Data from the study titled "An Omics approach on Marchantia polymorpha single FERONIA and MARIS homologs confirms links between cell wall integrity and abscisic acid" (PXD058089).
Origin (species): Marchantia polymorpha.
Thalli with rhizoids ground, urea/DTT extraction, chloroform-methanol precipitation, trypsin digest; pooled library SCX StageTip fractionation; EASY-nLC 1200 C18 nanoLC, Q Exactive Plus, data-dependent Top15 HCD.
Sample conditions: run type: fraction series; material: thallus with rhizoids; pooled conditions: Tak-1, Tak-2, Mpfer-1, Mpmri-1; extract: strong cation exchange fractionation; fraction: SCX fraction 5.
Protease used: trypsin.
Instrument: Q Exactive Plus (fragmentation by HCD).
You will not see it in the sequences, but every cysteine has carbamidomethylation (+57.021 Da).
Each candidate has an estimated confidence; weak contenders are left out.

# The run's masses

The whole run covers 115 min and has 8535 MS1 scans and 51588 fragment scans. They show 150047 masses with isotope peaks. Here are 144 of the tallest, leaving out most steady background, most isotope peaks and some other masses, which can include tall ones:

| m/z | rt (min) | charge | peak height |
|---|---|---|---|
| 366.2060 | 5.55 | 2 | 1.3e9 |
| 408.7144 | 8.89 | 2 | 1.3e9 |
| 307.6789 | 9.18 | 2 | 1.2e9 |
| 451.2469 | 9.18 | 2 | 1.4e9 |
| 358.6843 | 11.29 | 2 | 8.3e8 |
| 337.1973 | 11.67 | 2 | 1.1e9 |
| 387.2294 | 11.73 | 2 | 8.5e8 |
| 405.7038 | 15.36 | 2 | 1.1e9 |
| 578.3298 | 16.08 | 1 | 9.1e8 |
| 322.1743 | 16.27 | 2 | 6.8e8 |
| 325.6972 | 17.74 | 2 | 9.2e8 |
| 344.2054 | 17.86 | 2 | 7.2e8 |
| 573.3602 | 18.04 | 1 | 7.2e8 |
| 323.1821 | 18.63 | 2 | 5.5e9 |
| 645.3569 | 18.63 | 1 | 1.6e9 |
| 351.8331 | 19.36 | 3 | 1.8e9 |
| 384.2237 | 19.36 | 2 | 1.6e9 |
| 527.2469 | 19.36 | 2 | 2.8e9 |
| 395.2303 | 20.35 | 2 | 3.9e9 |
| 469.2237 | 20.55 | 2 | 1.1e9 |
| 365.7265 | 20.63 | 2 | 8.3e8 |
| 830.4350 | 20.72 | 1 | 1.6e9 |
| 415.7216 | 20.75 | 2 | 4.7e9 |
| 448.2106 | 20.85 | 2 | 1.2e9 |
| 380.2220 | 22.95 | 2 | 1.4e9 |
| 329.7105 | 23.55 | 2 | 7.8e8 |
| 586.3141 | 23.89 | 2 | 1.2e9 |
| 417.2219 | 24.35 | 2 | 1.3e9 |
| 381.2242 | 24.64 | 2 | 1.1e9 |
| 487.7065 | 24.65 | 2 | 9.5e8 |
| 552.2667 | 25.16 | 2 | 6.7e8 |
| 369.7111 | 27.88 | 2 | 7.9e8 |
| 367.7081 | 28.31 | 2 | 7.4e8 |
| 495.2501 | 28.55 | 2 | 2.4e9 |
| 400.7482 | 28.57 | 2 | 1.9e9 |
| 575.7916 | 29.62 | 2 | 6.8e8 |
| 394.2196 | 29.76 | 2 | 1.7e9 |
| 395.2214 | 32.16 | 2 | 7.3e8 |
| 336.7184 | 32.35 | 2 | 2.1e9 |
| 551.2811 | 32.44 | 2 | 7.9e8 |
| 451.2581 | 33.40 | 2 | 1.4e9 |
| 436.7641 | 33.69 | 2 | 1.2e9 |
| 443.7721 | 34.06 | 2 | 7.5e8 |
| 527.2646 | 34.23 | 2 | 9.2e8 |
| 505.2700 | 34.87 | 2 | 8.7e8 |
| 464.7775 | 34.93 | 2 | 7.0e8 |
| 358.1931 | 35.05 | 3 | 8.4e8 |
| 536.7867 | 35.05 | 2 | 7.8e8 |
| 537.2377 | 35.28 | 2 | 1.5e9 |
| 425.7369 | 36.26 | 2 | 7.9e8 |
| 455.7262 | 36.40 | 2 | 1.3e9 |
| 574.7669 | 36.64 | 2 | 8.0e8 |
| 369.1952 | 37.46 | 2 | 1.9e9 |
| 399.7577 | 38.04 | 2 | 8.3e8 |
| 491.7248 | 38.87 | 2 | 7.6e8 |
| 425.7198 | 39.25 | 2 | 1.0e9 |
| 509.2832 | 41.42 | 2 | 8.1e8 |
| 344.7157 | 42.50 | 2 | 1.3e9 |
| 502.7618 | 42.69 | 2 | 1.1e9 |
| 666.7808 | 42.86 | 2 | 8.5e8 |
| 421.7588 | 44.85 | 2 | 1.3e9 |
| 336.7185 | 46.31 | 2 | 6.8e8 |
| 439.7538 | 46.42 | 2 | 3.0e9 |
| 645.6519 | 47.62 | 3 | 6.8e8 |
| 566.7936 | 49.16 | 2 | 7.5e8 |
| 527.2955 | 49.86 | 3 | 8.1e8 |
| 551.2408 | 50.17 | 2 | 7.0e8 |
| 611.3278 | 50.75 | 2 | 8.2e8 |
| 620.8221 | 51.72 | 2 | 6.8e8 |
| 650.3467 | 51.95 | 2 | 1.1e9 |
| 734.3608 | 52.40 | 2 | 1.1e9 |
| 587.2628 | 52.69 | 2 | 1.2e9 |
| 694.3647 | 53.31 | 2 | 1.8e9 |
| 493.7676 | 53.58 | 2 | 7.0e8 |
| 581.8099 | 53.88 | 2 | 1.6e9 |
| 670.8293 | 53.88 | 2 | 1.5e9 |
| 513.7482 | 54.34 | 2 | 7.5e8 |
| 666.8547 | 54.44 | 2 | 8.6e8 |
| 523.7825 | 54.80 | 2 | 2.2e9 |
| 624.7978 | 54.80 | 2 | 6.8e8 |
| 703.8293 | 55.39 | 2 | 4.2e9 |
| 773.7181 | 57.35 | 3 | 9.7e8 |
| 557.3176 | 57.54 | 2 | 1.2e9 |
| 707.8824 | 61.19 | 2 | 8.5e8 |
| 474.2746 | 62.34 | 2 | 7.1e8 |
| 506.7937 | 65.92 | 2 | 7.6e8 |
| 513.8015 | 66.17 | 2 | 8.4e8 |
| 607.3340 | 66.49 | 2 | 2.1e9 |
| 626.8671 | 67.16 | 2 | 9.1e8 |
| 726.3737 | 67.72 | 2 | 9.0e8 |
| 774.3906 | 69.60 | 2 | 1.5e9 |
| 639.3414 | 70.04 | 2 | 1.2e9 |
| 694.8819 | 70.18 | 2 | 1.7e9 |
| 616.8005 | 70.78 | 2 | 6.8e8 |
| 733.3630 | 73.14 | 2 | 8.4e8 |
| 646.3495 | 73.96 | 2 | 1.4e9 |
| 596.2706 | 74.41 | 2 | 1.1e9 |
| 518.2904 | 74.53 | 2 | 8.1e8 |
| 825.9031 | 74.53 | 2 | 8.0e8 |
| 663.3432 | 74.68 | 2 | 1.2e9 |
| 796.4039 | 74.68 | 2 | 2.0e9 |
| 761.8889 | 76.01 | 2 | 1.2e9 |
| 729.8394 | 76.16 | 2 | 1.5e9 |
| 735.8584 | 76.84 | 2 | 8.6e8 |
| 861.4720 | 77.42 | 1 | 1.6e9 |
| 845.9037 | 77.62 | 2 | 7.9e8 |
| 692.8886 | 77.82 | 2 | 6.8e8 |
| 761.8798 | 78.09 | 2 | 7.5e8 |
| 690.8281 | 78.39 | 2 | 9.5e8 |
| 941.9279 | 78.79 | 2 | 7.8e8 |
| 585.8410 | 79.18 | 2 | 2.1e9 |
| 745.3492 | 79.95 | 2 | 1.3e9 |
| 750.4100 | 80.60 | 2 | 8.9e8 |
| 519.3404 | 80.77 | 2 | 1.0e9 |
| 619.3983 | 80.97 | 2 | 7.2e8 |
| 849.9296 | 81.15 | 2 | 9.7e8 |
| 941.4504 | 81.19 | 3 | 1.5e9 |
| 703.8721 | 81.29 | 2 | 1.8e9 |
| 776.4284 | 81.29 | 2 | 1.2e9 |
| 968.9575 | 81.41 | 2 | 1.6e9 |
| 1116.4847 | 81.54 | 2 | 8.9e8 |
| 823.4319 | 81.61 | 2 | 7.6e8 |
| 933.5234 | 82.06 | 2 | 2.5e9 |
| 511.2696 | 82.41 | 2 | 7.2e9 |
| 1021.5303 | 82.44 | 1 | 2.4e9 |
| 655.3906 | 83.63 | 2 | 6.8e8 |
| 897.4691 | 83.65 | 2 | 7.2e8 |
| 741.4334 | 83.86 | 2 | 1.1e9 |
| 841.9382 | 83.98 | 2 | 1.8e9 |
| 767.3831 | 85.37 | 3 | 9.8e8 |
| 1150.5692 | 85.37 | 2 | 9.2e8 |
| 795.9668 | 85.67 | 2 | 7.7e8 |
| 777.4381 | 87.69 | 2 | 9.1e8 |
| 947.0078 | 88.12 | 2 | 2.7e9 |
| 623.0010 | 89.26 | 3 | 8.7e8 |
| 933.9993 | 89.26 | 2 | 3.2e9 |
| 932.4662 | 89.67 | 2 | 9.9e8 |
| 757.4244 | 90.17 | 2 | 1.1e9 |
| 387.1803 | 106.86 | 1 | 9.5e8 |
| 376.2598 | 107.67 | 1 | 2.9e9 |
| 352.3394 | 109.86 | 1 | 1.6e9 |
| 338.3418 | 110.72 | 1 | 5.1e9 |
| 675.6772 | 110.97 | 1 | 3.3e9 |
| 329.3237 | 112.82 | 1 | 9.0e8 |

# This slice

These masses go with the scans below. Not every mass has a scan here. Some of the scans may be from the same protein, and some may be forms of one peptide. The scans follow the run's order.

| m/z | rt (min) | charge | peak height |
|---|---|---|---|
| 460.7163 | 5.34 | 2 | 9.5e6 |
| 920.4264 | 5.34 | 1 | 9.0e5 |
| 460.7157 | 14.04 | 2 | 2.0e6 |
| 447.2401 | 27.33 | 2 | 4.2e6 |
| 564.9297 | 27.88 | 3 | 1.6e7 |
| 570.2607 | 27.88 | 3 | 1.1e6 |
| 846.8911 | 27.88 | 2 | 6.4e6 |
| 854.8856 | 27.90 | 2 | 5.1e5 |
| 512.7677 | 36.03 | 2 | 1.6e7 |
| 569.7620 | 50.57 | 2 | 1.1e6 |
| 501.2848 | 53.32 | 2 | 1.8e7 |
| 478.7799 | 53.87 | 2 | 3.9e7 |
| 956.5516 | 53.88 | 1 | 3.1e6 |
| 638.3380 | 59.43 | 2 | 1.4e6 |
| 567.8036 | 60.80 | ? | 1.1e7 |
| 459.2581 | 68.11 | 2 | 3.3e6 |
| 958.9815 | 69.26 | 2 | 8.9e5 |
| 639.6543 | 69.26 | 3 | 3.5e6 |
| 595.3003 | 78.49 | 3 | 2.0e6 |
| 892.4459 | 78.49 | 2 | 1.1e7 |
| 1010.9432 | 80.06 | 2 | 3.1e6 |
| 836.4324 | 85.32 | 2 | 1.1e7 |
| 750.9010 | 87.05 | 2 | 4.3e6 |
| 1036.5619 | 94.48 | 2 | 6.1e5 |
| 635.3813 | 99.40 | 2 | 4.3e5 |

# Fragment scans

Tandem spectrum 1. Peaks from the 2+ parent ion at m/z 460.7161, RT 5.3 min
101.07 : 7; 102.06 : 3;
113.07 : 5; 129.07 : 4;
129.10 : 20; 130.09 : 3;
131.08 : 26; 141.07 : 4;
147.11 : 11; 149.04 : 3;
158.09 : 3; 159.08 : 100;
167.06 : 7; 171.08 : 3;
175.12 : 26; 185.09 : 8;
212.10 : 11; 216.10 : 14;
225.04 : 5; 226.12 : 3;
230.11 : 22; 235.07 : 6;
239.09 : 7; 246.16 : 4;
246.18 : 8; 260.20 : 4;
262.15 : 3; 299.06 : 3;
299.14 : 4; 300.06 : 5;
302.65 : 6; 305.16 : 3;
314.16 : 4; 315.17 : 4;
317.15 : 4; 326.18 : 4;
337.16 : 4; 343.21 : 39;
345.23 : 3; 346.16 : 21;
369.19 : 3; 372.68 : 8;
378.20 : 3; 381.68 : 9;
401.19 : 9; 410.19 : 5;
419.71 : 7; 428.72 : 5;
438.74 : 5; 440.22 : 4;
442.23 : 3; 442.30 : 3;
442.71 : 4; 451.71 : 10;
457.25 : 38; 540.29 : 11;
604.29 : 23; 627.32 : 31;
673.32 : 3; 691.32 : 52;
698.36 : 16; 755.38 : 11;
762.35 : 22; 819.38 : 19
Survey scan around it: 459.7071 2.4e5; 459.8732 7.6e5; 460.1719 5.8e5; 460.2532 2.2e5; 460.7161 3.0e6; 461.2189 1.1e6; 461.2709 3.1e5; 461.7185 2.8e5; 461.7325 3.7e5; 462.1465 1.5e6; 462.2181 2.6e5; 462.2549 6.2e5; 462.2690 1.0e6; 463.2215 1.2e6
Identified fragments:
y1 175.12
y2 246.16
y3 343.21
y4 457.25
y5 604.29
y5^2 302.65
y6 691.32
y6^2 346.16
y7 762.35
y7^2 381.68
y8 819.38
y8^2 410.19
b2 159.08
b3 230.11
b4 317.15
y1-NH3 158.09
y3-NH3 326.18
y4-NH3 440.22
y5-CH4SO 540.29
y6-CH4SO 627.32
y6-CH4SO^2 314.16
y6-H2O^2 337.16
y7-CH4SO 698.36
y7-H2O^2 372.68
y8-CH4SO 755.38
y8-CH4SO^2 378.20
y8-H2O^2 401.19
b2-H2O 141.07
b3-H2O 212.10
b4-H2O 299.14
a2 131.08
precursor-CH4SO^2 428.72
precursor-H2O^2 451.71
internal-GA-CO 101.07
internal-GA 129.07
internal-GAS 216.10
internal-SM(ox) 235.07
Top hit: TGASM(ox)NPAR - confident, 99%

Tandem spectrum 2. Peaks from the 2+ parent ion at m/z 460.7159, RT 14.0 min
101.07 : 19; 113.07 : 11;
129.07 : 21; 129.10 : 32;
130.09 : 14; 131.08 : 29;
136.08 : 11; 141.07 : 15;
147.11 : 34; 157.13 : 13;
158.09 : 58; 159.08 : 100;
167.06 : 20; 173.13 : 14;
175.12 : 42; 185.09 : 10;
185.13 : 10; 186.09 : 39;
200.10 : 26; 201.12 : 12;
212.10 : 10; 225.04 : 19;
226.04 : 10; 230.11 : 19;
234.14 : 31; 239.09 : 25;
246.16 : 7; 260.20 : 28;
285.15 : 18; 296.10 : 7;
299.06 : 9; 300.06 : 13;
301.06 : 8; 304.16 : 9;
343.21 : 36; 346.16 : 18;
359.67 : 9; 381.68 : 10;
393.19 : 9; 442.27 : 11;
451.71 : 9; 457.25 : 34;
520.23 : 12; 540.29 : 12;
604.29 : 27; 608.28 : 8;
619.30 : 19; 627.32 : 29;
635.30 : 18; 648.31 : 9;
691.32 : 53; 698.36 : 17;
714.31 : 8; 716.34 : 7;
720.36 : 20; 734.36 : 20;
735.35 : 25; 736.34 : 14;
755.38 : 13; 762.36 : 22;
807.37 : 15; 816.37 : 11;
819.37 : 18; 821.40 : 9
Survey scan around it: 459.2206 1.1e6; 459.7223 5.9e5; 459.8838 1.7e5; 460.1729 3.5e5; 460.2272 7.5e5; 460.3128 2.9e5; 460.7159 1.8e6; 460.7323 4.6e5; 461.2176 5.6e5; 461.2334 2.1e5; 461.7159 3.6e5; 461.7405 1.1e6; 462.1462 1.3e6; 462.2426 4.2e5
Same precursor as scan 1, but 9 min later. The peaks in common include scan 1's y3, y4, y5, y6, y6^2, y7, y7^2 and y8.
Identified fragments:
y1 175.12
y2 246.16
y3 343.21
y4 457.25
y5 604.29
y6 691.32
y6^2 346.16
y7 762.36
y7^2 381.68
y8 819.37
b2 159.08
b3 230.11
y1-NH3 158.09
y5-CH4SO 540.29
y6-CH4SO 627.32
y7-CH4SO 698.36
b2-H2O 141.07
b3-H2O 212.10
a2 131.08
precursor-H2O^2 451.71
internal-GA-CO 101.07
internal-GA 129.07
Top hit: TGASM(ox)NPAR - confident, 99%

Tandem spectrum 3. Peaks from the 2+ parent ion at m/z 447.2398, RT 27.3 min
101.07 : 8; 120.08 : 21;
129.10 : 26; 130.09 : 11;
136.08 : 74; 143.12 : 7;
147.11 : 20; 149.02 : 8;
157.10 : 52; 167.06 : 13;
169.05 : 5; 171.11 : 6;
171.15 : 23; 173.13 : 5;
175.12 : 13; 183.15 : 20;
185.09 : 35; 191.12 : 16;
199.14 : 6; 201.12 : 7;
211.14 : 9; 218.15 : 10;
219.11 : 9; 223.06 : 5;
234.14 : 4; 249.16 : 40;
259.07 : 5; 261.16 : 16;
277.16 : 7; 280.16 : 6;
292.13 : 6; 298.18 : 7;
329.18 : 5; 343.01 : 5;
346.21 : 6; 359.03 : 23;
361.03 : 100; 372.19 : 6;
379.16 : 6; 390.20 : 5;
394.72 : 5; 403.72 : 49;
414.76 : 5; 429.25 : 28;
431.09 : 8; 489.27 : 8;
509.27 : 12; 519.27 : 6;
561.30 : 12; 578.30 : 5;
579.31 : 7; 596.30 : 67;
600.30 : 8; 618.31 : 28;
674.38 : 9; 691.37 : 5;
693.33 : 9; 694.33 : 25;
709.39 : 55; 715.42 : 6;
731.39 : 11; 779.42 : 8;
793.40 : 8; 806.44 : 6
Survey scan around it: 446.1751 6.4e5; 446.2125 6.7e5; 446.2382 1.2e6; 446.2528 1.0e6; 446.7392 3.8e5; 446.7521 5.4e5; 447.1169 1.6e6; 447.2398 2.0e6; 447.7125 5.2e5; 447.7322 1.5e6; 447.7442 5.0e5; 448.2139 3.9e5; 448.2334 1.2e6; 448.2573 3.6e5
Identified fragments:
y1 147.11
y2 218.15
y3 346.21
y4 509.27
y5 596.30
y6 709.39
y7 806.44
y7^2 403.72
b2 185.09
b3 298.18
y1-H2O 129.10
y1-NH3 130.09
y2-NH3 201.12
y3-NH3 329.18
y6-H2O 691.37
y7-H2O^2 394.72
b3-H2O 280.16
a2 157.10
internal-PL-CO 183.15
internal-PL 211.14
internal-YQ 292.13
internal-SYQ 379.16
imm(Q) 101.07
imm(Y) 136.08
Top hit: SPLSYQAK - confident, 99%

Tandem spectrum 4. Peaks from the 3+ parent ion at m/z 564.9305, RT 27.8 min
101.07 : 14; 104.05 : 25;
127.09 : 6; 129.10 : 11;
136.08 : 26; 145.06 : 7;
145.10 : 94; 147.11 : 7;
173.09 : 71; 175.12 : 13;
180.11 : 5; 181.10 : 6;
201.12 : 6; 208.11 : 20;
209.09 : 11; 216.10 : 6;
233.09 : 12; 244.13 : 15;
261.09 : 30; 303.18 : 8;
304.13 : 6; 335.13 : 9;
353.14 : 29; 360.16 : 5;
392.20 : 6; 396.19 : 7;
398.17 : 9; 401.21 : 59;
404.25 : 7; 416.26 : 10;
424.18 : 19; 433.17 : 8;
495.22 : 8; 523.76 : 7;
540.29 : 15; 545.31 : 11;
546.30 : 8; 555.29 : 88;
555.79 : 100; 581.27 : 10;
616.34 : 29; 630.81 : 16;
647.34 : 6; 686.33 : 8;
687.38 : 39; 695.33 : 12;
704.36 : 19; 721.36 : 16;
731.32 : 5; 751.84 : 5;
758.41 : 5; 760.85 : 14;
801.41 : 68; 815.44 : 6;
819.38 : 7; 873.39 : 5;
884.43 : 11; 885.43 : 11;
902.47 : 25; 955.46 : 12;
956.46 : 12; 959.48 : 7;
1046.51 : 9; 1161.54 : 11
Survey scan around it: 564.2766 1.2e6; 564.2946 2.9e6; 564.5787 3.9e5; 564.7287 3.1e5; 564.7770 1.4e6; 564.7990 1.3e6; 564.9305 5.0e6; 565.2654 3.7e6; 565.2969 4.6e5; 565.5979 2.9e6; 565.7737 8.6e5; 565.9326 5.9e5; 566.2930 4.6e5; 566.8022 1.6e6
Identified fragments:
y1 147.11
y3 404.25
y7 704.36
y8 801.41
y8^2 401.21
y10 959.48
y11 1046.51
y11^2 523.76
y12 1161.54
y12^2 581.27
y13^2 630.81
y14^2 695.33
y15^2 760.85
b2 173.09
b3 304.13
b4 433.17
y1-H2O 129.10
y8-H2O^2 392.20
y9-NH3 885.43
y14-H2O^2 686.33
y15-H2O^2 751.84
a2 145.10
internal-SG 145.06
internal-ME-CO 233.09
internal-DK 244.13
internal-ME 261.09
internal-MEV 360.16
internal-PGGAD 398.17
imm(M) 104.05
Top hit: TAMEVDSGTPGGADKEK - confident, 99%

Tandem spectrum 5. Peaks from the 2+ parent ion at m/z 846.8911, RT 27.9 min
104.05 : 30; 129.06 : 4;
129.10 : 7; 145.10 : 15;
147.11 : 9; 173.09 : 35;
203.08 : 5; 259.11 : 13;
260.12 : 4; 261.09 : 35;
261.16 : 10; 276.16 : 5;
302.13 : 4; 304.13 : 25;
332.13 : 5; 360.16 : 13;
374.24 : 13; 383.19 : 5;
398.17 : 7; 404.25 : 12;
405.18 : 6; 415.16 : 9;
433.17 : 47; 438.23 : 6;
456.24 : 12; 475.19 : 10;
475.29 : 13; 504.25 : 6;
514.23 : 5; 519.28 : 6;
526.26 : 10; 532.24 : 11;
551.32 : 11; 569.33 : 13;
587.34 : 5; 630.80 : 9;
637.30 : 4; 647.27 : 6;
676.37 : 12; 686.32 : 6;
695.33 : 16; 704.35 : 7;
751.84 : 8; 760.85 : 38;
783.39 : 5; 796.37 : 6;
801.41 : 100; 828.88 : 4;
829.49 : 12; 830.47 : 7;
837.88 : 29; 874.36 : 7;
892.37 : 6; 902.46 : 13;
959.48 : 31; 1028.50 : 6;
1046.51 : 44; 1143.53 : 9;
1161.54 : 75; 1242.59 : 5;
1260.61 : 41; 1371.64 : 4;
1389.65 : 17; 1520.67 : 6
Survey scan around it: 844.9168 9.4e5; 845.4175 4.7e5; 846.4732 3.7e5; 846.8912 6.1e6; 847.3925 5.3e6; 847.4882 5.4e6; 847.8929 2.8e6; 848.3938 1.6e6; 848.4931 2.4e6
Same neutral mass as scan 4, in a different charge state and at about the same time. The peaks in common include that scan's y7, y8, y10, y11, y12, y13^2, y14^2 and y15^2.
Identified fragments:
y1 147.11
y2 276.16
y3 404.25
y4 519.28
y7 704.35
y8 801.41
y9 902.46
y10 959.48
y11 1046.51
y12 1161.54
y13 1260.61
y13^2 630.80
y14 1389.65
y14^2 695.33
y15 1520.67
y15^2 760.85
y16^2 796.37
b2 173.09
b3 304.13
b4 433.17
b5 532.24
b6 647.27
b9 892.37
y1-H2O 129.10
y8-H2O 783.39
y11-H2O 1028.50
y12-H2O 1143.53
y13-H2O 1242.59
y14-H2O 1371.64
y14-H2O^2 686.32
y15-H2O^2 751.84
b4-H2O 415.16
b5-H2O 514.23
b9-H2O 874.36
a2 145.10
a4 405.18
a5 504.25
precursor-H2O^2 837.88
internal-AM 203.08
internal-ME 261.09
internal-VDS 302.13
internal-AME 332.13
internal-MEV 360.16
internal-PGGAD 398.17
internal-MEVD 475.19
internal-PGGADK 526.26
imm(M) 104.05
Top hit: TAMEVDSGTPGGADKEK - confident, 99%

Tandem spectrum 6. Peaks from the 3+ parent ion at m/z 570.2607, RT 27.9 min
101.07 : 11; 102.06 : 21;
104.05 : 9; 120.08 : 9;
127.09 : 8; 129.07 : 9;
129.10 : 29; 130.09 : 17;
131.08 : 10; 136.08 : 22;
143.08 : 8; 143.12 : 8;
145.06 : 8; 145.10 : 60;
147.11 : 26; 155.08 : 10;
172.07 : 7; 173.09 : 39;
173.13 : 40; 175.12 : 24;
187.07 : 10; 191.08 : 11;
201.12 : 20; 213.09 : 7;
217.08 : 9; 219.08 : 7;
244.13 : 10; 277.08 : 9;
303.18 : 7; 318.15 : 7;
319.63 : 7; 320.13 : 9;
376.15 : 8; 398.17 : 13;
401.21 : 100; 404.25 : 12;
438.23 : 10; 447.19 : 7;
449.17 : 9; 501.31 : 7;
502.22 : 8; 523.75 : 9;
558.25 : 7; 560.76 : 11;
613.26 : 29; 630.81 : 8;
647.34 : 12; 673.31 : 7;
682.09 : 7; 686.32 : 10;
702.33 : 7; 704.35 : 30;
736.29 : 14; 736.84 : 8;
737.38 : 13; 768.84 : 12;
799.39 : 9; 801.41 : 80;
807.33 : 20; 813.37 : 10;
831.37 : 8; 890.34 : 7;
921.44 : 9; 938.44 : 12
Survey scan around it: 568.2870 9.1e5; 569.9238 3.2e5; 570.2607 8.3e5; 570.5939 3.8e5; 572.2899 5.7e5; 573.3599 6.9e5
Relative to scan 4, the neutral mass is about 15.99 Da heavier. Shared peaks include scan 4's b2, y1, y3, y7, y8, y8^2, y11^2 and y13^2. Shifted by that mass, divided by the ion's charge: that scan's b3 to 320.13, b4 to 449.17, y15^2 to 768.84.
Identified fragments:
y1 147.11
y3 404.25
y6 647.34
y7 704.35
y8 801.41
y8^2 401.21
y11^2 523.75
y13^2 630.81
y15^2 768.84
b2 173.09
b3 320.13
b4 449.17
b8 807.33
y1-H2O 129.10
y1-NH3 130.09
y14-H2O^2 686.32
b2-H2O 155.08
b9-H2O 890.34
a2 145.10
internal-GA-CO 101.07
internal-GA 129.07
internal-SG 145.06
internal-AD 187.07
internal-AM(ox)-CO 191.08
internal-AM(ox) 219.08
internal-DK 244.13
internal-M(ox)E 277.08
internal-M(ox)EV 376.15
internal-PGGAD 398.17
internal-AM(ox)EV 447.19
imm(E) 102.06
imm(M) 104.05
Top hit: TAM(ox)EVDSGTPGGADKEK - confident, 99%

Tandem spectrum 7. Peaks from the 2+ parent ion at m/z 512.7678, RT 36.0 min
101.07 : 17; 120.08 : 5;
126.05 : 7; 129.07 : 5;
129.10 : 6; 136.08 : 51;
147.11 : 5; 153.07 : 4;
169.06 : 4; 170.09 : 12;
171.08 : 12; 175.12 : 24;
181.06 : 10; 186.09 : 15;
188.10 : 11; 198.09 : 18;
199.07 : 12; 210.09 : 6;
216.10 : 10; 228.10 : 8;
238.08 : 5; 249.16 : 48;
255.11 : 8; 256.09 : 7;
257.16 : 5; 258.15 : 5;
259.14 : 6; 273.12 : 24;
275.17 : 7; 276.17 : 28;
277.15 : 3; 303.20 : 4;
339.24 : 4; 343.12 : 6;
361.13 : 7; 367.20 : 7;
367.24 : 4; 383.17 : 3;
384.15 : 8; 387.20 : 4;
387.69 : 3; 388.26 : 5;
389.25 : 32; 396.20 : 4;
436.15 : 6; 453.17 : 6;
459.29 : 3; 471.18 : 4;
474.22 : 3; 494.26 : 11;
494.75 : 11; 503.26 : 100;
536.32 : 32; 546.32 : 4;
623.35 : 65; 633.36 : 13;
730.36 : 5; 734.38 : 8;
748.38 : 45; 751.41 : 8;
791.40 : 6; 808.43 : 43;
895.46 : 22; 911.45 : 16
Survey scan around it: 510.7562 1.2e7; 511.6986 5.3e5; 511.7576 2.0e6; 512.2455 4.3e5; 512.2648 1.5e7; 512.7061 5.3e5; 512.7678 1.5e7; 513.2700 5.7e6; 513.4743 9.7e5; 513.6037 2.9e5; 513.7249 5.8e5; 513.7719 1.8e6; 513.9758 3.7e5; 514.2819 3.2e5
Identified fragments:
y1 147.11
y2 275.17
y3 388.26
y4 459.29
y5 546.32
y6 633.36
y7 748.38
y8 911.45
b2 277.15
y1-H2O 129.10
y2-H2O 257.16
y2-NH3 258.15
a2 249.16
internal-DSSA 361.13
imm(Q) 101.07
imm(Y) 136.08
Top hit: LYDSSALQK - confident, 99%
Probable co-eluting peptide: QSGQSFLTR (2+, m/z 512.26): y1 175.12, b2 216.10, b3 273.12, y2 276.17, y3 389.25, y4 536.32, y5 623.35, y7 808.43, y8 895.46

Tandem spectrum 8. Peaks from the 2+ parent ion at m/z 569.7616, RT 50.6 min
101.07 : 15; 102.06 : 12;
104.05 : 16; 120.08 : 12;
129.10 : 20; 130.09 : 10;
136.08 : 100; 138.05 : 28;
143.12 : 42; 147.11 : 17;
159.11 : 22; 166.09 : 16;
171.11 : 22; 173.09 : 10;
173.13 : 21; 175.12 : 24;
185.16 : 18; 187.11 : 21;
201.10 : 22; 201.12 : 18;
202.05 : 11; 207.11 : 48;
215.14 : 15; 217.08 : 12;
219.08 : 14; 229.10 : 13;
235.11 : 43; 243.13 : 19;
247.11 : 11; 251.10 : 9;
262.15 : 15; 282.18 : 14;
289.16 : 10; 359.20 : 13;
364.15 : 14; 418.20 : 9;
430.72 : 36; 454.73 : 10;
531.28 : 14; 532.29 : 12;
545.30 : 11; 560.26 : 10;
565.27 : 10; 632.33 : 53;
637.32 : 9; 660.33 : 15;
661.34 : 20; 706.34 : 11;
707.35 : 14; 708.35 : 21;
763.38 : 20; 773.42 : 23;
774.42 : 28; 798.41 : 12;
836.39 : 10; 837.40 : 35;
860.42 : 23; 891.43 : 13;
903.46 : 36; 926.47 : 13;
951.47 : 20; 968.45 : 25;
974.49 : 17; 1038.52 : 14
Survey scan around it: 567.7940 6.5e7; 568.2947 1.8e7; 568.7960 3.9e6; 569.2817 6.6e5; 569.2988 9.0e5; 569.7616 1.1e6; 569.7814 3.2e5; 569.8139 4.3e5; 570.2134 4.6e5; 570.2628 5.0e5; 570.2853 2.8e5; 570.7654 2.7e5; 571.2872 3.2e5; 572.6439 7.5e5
Identified fragments:
y1 175.12
y2 262.15
y3 359.20
y5 545.30
y6 632.33
y7 763.38
y8 860.42
y8^2 430.72
a2 251.10
imm(M) 104.05
imm(Y) 136.08
Top hit: YDPMSSVPSR - confident, 99%

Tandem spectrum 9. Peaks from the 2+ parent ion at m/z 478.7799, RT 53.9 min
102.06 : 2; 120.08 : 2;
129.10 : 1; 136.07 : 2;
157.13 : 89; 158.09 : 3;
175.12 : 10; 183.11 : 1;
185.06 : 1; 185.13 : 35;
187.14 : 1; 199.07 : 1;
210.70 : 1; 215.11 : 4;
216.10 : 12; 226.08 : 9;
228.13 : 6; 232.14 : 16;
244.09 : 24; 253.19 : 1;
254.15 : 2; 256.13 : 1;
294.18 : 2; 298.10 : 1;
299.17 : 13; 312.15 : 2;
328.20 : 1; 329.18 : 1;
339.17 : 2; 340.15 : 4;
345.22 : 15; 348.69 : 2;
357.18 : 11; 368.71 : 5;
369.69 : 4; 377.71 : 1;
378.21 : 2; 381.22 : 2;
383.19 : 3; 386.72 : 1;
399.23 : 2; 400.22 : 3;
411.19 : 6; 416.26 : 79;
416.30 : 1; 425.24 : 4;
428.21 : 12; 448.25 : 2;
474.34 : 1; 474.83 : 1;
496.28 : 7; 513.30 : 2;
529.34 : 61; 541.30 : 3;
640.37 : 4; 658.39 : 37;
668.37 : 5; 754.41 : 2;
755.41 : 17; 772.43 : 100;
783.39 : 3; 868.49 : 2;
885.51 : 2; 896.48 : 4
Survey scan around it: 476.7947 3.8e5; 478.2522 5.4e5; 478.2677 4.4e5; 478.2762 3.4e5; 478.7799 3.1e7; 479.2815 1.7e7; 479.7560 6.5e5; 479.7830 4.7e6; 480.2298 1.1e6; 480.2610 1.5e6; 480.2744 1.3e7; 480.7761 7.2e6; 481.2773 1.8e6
Identified fragments:
y1 175.12
y2 232.14
y3 345.22
y4 416.26
y5 529.34
y6 658.39
y7 772.43
y7^2 386.72
y8 885.51
b2 185.13
b3 299.17
b4 428.21
b5 541.30
y1-NH3 158.09
y2-NH3 215.11
y3-NH3 328.20
y4-NH3 399.23
y6-H2O 640.37
y7-NH3 755.41
y7-H2O^2 377.71
y7-NH3^2 378.21
y8-NH3 868.49
b4-NH3 411.19
a2 157.13
a4 400.22
a5 513.30
internal-NE-CO 216.10
internal-NE-H2O 226.08
internal-LN 228.13
internal-NE 244.09
internal-LNE-H2O 339.17
internal-LNE 357.18
imm(E) 102.06
Top hit: ALNEIALGR - confident, 99%

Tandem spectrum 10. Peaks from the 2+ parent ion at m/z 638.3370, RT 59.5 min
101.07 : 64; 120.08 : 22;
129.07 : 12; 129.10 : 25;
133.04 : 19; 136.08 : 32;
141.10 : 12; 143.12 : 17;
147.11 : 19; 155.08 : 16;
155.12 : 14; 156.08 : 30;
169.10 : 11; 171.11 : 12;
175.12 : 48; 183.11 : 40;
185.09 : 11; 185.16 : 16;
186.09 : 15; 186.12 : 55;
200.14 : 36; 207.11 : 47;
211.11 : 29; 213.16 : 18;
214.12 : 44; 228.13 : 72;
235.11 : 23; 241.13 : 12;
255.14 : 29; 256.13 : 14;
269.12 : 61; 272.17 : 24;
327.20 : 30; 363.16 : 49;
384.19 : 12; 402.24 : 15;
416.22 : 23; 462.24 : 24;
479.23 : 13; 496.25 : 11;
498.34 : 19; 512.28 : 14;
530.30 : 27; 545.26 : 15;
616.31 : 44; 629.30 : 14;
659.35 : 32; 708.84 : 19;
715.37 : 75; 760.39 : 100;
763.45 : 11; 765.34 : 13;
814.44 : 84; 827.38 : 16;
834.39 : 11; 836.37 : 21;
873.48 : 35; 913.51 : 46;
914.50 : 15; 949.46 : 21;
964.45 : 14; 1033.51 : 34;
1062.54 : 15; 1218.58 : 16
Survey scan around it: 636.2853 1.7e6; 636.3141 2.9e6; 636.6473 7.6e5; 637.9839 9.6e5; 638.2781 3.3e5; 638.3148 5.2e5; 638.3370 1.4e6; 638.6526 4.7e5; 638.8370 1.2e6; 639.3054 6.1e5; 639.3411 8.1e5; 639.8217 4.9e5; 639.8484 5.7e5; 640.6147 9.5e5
Identified fragments:
y1 175.12
y2 272.17
y4 416.22
y5 545.26
y6 616.31
y7 715.37
y8 814.44
y9 913.51
b2 235.11
b3 363.16
b4 462.24
y2-NH3 255.14
y10-H2O^2 512.28
a2 207.11
internal-QVV 327.20
imm(Q) 101.07
imm(F) 120.08
Top hit: SFQVVVAEGSPR - confident, 99%

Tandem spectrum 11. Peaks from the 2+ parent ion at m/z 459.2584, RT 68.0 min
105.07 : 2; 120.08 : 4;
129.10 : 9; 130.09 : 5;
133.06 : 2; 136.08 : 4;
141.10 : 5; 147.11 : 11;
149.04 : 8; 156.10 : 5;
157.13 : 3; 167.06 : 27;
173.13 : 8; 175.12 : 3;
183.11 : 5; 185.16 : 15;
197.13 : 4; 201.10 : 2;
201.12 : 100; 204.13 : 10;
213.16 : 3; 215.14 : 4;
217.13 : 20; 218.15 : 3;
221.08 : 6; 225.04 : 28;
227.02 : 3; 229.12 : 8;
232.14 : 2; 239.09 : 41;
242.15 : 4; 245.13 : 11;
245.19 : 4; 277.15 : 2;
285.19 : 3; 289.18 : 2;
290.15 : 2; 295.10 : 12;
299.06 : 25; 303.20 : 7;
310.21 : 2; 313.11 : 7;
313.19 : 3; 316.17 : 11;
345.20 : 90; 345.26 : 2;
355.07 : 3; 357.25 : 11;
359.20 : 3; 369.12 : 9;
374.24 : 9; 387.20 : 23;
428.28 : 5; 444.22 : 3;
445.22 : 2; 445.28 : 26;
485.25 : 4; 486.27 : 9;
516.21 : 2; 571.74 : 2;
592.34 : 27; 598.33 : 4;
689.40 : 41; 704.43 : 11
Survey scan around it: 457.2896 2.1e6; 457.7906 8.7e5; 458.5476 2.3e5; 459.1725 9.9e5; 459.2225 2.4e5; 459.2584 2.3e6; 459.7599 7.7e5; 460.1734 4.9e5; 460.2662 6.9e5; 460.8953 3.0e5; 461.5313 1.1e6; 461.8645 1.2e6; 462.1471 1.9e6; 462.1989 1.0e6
Identified fragments:
y1 147.11
y2 204.13
y3 303.20
y4 374.24
y5 445.28
y6 592.34
y7 689.40
y7^2 345.20
b2 229.12
y1-H2O 129.10
y1-NH3 130.09
y3-H2O 285.19
a2 201.12
internal-PF-CO 217.13
internal-AAV 242.15
internal-PF 245.13
internal-FAA 290.15
internal-PFA 316.17
internal-PFAA 387.20
internal-PFAAV 486.27
imm(F) 120.08
Top hit: DIPFAAVGK - confident, 99%

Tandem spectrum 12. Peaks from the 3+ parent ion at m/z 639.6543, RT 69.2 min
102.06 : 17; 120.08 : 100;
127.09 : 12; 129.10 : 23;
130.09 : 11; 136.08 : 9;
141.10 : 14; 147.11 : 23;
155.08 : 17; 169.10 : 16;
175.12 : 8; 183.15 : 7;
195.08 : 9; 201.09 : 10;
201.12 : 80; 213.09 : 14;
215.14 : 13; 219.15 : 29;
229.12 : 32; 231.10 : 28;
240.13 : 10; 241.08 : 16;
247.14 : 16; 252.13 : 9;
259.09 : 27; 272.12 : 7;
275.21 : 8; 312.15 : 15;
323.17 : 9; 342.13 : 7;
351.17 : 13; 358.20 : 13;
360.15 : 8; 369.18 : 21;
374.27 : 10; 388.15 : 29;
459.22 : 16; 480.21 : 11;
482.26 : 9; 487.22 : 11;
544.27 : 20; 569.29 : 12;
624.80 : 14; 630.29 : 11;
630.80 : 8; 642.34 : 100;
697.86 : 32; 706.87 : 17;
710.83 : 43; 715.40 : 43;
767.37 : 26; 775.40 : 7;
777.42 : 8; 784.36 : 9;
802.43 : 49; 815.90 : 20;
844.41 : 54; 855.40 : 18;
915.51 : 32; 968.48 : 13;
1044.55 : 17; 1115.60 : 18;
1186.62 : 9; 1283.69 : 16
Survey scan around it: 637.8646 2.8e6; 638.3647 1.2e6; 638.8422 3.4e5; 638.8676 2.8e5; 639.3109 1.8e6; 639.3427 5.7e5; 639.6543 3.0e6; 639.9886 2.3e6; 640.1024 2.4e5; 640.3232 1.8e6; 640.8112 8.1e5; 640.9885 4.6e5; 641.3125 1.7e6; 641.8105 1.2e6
Identified fragments:
y1 147.11
y2 275.21
y3 374.27
y6 715.40
y6^2 358.20
y7 802.43
y8 915.51
y9 1044.55
y10 1115.60
y11 1186.62
y12 1283.69
y12^2 642.34
y13^2 706.87
b2 259.09
y1-H2O 129.10
y1-NH3 130.09
y13-H2O^2 697.86
b2-H2O 241.08
b3-H2O 388.15
b4-H2O 487.22
a1 102.06
a2 231.10
internal-PA-CO 141.10
internal-PA 169.10
internal-AE 201.09
internal-LS 201.12
internal-FV-CO 219.15
internal-VE 229.12
internal-PAA 240.13
internal-FV 247.14
internal-AAE 272.12
internal-PED 342.13
internal-EPAA 369.18
internal-PAAEL 482.26
internal-PEDVK 569.29
imm(F) 120.08
Top hit: EEFVEPAAELSPEDVKK - confident, 99%

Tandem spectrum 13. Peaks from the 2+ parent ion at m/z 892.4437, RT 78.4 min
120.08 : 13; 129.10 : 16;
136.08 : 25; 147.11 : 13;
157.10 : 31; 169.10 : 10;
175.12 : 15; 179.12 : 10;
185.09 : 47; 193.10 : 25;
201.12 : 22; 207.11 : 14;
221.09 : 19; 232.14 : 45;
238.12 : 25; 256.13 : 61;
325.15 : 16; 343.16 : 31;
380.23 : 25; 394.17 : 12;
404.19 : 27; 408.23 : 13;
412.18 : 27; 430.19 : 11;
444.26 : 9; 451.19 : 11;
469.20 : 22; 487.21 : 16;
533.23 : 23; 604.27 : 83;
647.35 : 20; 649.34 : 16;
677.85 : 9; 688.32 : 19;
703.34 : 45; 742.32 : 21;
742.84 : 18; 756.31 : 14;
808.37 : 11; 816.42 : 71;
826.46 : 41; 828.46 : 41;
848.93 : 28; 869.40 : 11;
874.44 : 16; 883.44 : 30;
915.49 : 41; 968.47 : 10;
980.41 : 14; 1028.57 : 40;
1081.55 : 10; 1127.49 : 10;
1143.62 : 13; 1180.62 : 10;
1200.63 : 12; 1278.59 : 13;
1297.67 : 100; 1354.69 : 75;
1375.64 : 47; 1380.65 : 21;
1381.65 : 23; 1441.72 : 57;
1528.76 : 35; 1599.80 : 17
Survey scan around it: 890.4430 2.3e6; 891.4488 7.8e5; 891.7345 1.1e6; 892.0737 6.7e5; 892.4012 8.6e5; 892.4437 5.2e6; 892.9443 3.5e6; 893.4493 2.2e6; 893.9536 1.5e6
Identified fragments:
y1 175.12
y2 232.14
y4 404.19
y5 533.23
y6 604.27
y7 703.34
y8 816.42
y9 915.49
y10 1028.57
y12 1200.63
y13 1297.67
y13^2 649.34
y14 1354.69
y14^2 677.85
y15 1441.72
y16 1528.76
y17 1599.80
y18^2 848.93
b2 185.09
b3 256.13
b4 343.16
b5 430.19
b6 487.21
b9 756.31
b10 869.40
b11 968.47
b12 1081.55
b13 1180.62
b3-H2O 238.12
b4-H2O 325.15
b5-H2O 412.18
b6-H2O 469.20
a2 157.10
precursor-H2O^2 883.44
internal-PA 169.10
Top hit: SPASSGPGDLVLVAEGDGR - confident, 99%

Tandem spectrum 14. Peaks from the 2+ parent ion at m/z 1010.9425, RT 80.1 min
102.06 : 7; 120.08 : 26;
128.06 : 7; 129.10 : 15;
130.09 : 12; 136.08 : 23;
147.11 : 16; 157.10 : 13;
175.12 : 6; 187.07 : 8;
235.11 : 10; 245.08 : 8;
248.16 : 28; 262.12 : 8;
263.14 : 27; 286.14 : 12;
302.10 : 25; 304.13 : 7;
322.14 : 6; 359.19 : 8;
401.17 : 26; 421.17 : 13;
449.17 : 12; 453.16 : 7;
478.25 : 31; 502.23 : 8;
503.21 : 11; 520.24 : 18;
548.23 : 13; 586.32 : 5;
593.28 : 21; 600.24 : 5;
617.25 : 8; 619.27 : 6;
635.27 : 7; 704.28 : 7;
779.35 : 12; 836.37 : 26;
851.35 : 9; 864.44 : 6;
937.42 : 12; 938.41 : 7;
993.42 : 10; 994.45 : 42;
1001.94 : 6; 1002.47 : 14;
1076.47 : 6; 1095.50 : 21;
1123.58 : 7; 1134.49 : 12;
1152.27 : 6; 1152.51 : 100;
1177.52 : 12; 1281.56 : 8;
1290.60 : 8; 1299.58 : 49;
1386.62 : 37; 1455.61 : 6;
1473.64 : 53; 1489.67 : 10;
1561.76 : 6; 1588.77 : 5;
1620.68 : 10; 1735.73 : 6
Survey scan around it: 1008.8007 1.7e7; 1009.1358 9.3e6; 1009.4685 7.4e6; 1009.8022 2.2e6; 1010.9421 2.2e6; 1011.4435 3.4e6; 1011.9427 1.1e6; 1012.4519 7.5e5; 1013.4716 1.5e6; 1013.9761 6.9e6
Identified fragments:
y1 147.11
y2 248.16
y4 478.25
y5 593.28
y6 779.35
y7 836.37
y8 937.42
y9 994.45
y10 1095.50
y11 1152.51
y12 1299.58
y13 1386.62
y14 1473.64
y16 1735.73
b2 157.10
b3 286.14
b4 401.17
b5 548.23
b6 635.27
y1-NH3 130.09
y3-H2O 359.19
y11-H2O 1134.49
y12-H2O 1281.56
b6-H2O 617.25
b7-H2O 704.28
b8-H2O 851.35
a2 129.10
precursor-H2O^2 1001.94
internal-GE 187.07
internal-FS 235.11
internal-ED 245.08
internal-GED 302.10
internal-FSS-H2O 304.13
internal-FSS 322.14
internal-GEDF 449.17
imm(E) 102.06
imm(F) 120.08
Top hit: VGEDFSSFGTGTGWDTETK - confident, 99%

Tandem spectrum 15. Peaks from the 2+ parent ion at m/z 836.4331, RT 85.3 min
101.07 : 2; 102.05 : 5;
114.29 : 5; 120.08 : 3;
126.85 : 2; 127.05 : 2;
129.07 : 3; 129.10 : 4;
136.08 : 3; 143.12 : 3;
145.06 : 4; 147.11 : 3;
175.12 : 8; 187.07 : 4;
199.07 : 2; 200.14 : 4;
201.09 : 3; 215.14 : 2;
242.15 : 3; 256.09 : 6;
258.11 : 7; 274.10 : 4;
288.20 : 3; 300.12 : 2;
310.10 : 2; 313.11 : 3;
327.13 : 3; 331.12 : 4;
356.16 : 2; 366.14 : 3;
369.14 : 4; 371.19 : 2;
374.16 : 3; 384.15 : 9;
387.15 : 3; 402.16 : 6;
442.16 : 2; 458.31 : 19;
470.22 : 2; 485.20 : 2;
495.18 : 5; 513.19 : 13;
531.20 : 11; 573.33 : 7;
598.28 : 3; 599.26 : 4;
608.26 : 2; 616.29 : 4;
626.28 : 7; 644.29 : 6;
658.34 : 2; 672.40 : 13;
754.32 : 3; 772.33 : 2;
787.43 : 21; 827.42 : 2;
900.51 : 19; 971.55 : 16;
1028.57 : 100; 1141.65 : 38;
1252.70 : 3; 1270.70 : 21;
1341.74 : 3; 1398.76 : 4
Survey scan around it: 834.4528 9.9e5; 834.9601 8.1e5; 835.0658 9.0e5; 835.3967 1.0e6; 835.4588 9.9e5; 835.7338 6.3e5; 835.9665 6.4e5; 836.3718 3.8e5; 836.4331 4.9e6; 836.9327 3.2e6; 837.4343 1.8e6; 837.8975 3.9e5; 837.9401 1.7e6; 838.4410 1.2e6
Identified fragments:
y1 175.12
y2 288.20
y4 458.31
y5 573.33
y6 672.40
y7 787.43
y8 900.51
y9 971.55
y10 1028.57
y11 1141.65
y12 1270.70
y13 1341.74
y14 1398.76
b2 145.06
b3 274.10
b4 331.12
b5 402.16
b6 531.20
b7 644.29
y12-H2O 1252.70
b2-H2O 127.05
b3-H2O 256.09
b4-H2O 313.11
b5-H2O 384.15
b6-H2O 513.19
b7-H2O 626.28
a5 374.16
a7 616.29
precursor-H2O^2 827.42
internal-GA-CO 101.07
internal-GA 129.07
internal-EG 187.07
internal-AE 201.09
internal-IGA 242.15
internal-EGA 258.11
internal-GAEI 371.19
imm(E) 102.05
Top hit: GSEGAEIGALDVDGLIR - confident, 99%

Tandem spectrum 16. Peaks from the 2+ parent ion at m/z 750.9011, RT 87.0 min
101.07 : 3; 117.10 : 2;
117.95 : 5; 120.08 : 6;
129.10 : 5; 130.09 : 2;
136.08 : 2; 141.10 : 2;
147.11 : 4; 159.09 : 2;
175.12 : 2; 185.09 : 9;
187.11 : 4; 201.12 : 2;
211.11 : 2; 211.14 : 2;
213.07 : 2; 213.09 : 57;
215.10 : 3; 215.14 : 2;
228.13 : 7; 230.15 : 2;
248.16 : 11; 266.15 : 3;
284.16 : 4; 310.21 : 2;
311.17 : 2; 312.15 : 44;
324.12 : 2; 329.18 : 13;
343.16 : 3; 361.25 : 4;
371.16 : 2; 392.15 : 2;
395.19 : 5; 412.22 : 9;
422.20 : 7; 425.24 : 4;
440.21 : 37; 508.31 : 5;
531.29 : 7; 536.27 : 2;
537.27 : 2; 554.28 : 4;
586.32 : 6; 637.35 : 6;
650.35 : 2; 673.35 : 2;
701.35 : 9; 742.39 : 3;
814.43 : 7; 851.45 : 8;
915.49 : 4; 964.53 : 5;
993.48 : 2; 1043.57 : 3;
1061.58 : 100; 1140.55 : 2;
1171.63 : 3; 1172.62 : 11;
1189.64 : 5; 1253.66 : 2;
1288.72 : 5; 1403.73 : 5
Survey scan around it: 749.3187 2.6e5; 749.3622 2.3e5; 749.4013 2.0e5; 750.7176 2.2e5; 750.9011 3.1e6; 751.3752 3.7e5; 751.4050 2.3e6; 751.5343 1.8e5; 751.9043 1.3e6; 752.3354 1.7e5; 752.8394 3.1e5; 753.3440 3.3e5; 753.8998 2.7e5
Identified fragments:
y1 147.11
y2 248.16
y3 361.25
y4 508.31
y5 637.35
y7 851.45
y8 964.53
y9 1061.58
y9^2 531.29
y10 1189.64
y11 1288.72
y12 1403.73
b2 213.09
b3 312.15
b4 440.21
b5 537.27
b6 650.35
b9 993.48
b10 1140.55
y1-H2O 129.10
y1-NH3 130.09
y2-H2O 230.15
y9-H2O 1043.57
y10-H2O 1171.63
y10-NH3 1172.62
y10-H2O^2 586.32
b4-H2O 422.20
a2 185.09
a3 284.16
a4 412.22
precursor-NH3^2 742.39
internal-DV-CO 187.11
internal-PL 211.14
internal-DV 215.10
internal-IT 215.14
internal-VQ 228.13
internal-PLV 310.21
internal-DVQ 343.16
internal-DEF 392.15
internal-PLVD 425.24
internal-PLVDE 554.28
internal-PLVDEF 701.35
imm(Q) 101.07
imm(F) 120.08
Top hit: PDVQPLVDEFITK - confident, 99%

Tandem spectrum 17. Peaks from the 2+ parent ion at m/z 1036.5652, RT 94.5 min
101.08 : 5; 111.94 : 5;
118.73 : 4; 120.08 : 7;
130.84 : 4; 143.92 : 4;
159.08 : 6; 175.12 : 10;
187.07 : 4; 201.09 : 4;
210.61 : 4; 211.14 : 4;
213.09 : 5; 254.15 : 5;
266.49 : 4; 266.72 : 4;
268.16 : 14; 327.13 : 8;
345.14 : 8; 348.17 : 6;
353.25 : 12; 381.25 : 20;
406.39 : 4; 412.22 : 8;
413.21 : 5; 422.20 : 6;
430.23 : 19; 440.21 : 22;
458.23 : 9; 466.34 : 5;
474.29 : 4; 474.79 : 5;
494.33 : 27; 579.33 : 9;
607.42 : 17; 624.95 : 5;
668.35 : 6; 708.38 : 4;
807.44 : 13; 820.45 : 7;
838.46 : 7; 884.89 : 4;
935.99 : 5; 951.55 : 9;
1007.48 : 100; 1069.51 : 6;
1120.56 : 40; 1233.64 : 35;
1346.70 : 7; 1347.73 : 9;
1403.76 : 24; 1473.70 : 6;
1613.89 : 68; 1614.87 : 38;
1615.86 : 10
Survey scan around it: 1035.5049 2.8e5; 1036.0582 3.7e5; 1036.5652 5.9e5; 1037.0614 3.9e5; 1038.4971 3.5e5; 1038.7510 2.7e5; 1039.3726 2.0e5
Identified fragments:
y1 175.12
y4 579.33
y8 1007.48
y9 1120.56
y10 1233.64
y12 1403.76
y14 1613.89
y14^2 807.44
b2 159.08
b4 345.14
b5 458.23
b7 668.35
b9 838.46
b10 951.55
b4-H2O 327.13
b5-H2O 440.21
b9-H2O 820.45
a5 430.23
internal-EG 187.07
internal-LP 211.14
internal-GLP 268.16
internal-GLPL 381.25
internal-PLGII 494.33
internal-PLGIII 607.42
Top hit: GTEGLPLGIIIPESDLYQR via the M+1 peak - fairly confident, 90%

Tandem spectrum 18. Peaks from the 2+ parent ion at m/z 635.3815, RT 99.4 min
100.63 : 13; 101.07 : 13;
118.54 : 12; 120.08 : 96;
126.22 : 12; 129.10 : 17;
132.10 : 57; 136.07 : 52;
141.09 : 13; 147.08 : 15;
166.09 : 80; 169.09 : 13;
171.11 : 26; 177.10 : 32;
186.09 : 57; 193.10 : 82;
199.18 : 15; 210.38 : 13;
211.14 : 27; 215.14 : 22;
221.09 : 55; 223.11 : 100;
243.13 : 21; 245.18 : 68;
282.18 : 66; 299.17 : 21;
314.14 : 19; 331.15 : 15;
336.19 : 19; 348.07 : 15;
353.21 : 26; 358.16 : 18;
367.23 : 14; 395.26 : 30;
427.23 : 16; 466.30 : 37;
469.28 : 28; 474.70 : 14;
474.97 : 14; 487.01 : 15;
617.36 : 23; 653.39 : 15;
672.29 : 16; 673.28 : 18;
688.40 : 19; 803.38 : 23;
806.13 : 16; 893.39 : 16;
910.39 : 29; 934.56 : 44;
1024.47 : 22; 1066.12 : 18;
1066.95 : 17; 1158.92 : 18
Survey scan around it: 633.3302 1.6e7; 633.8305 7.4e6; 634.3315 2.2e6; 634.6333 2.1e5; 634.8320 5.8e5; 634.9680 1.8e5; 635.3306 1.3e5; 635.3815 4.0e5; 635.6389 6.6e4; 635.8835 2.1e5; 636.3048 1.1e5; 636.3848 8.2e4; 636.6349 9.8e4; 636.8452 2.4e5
Identified fragments:
y1 166.09
y2 223.11
y3 336.19
y6 617.36
y7 688.40
b2 186.09
b3 299.17
b5 469.28
b7 653.39
b10 934.56
internal-IAP 282.18
internal-APLA 353.21
internal-IIAP 395.26
imm(Q) 101.07
imm(F) 120.08
Top hit: GQIGIIAPLAIGF - confident, 99%

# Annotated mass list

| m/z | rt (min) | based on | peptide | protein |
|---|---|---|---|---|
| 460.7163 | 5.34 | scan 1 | TGASM(ox)NPAR | Uncharacterized protein (A0A176VL90) |
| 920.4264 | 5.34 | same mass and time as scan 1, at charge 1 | TGASM(ox)NPAR | Uncharacterized protein (A0A176VL90) |
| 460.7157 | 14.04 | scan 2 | TGASM(ox)NPAR | Uncharacterized protein (A0A176VL90) |
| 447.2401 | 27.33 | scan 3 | SPLSYQAK | Uncharacterized protein (A0AAF6BFD7) |
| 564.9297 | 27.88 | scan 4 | TAMEVDSGTPGGADKEK | H/ACA ribonucleoprotein complex subunit 2 (A0A176WDK1) |
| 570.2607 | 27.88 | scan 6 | TAM(ox)EVDSGTPGGADKEK | H/ACA ribonucleoprotein complex subunit 2 (A0A176WDK1) |
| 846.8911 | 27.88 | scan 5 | TAMEVDSGTPGGADKEK | H/ACA ribonucleoprotein complex subunit 2 (A0A176WDK1) |
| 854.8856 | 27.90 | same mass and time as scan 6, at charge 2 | TAM(ox)EVDSGTPGGADKEK | H/ACA ribonucleoprotein complex subunit 2 (A0A176WDK1) |
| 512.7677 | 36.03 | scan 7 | LYDSSALQK | Uncharacterized protein (A0AAF6BFD7) |
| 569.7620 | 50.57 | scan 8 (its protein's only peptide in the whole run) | YDPMSSVPSR | Uncharacterized protein (A0AAF6BNK4) (rests on one peptide) |
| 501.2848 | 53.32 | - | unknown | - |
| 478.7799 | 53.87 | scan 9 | ALNEIALGR | Uncharacterized protein (A0A176VL90) |
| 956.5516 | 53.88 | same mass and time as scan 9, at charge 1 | ALNEIALGR | Uncharacterized protein (A0A176VL90) |
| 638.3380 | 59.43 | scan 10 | SFQVVVAEGSPR | Translation initiation factor eIF2B subunit beta (A0A176WQH8) |
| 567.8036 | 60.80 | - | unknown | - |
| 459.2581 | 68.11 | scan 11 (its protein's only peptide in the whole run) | DIPFAAVGK | Agmatine deiminase (A0A176WF05) (rests on one peptide) |
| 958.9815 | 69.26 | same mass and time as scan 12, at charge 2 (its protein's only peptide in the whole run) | EEFVEPAAELSPEDVKK | Sugar phosphate transporter domain-containing protein (A0AAF6APJ1) (rests on one peptide) |
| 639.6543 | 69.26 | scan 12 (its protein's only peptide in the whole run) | EEFVEPAAELSPEDVKK | Sugar phosphate transporter domain-containing protein (A0AAF6APJ1) (rests on one peptide) |
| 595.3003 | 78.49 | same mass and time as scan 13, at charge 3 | SPASSGPGDLVLVAEGDGR | Uncharacterized protein (A0A176W9H4) |
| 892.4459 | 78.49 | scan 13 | SPASSGPGDLVLVAEGDGR | Uncharacterized protein (A0A176W9H4) |
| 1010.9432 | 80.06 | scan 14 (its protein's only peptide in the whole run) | VGEDFSSFGTGTGWDTETK | Peptidase M48 domain-containing protein (A0A176WRN3) (rests on one peptide) |
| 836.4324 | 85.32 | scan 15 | GSEGAEIGALDVDGLIR | Uncharacterized protein (A0A176W9H4) |
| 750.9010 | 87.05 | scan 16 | PDVQPLVDEFITK | Translation initiation factor eIF2B subunit beta (A0A176WQH8) |
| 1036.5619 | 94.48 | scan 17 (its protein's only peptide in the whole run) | GTEGLPLGIIIPESDLYQR via the M+1 peak | Uncharacterized protein (A0AAF6BNK4) (rests on one peptide) |
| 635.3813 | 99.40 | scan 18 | GQIGIIAPLAIGF | Uncharacterized protein (A0A176VL90) |

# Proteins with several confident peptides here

- Scans 1, 2, 9 and 18: 3 peptides of Uncharacterized protein (AXG93_1275s1030, A0A176VL90). These scans cover residues 58-66, 226-238 and 251-259 of its 309 residues.
- Scans 3 and 7: 2 peptides of Uncharacterized protein (Mp_5g05860, A0AAF6BFD7). These scans cover residues 61-68 and 103-111 of its 520 residues.
- Scans 8 and 17: 2 peptides of Uncharacterized protein (Mp_6g04790, A0AAF6BNK4). These scans cover residues 62-71 and 75-93 of its 363 residues.
- Scans 10 and 16: 2 peptides of Translation initiation factor eIF2B subunit beta (AXG93_2528s1590, A0A176WQH8). These scans cover residues 275-287 and 467-478 of its 641 residues.
- Scans 13 and 15: 2 peptides of Uncharacterized protein (AXG93_3884s1330, A0A176W9H4). These scans cover residues 53-69 and 413-431 of its 440 residues.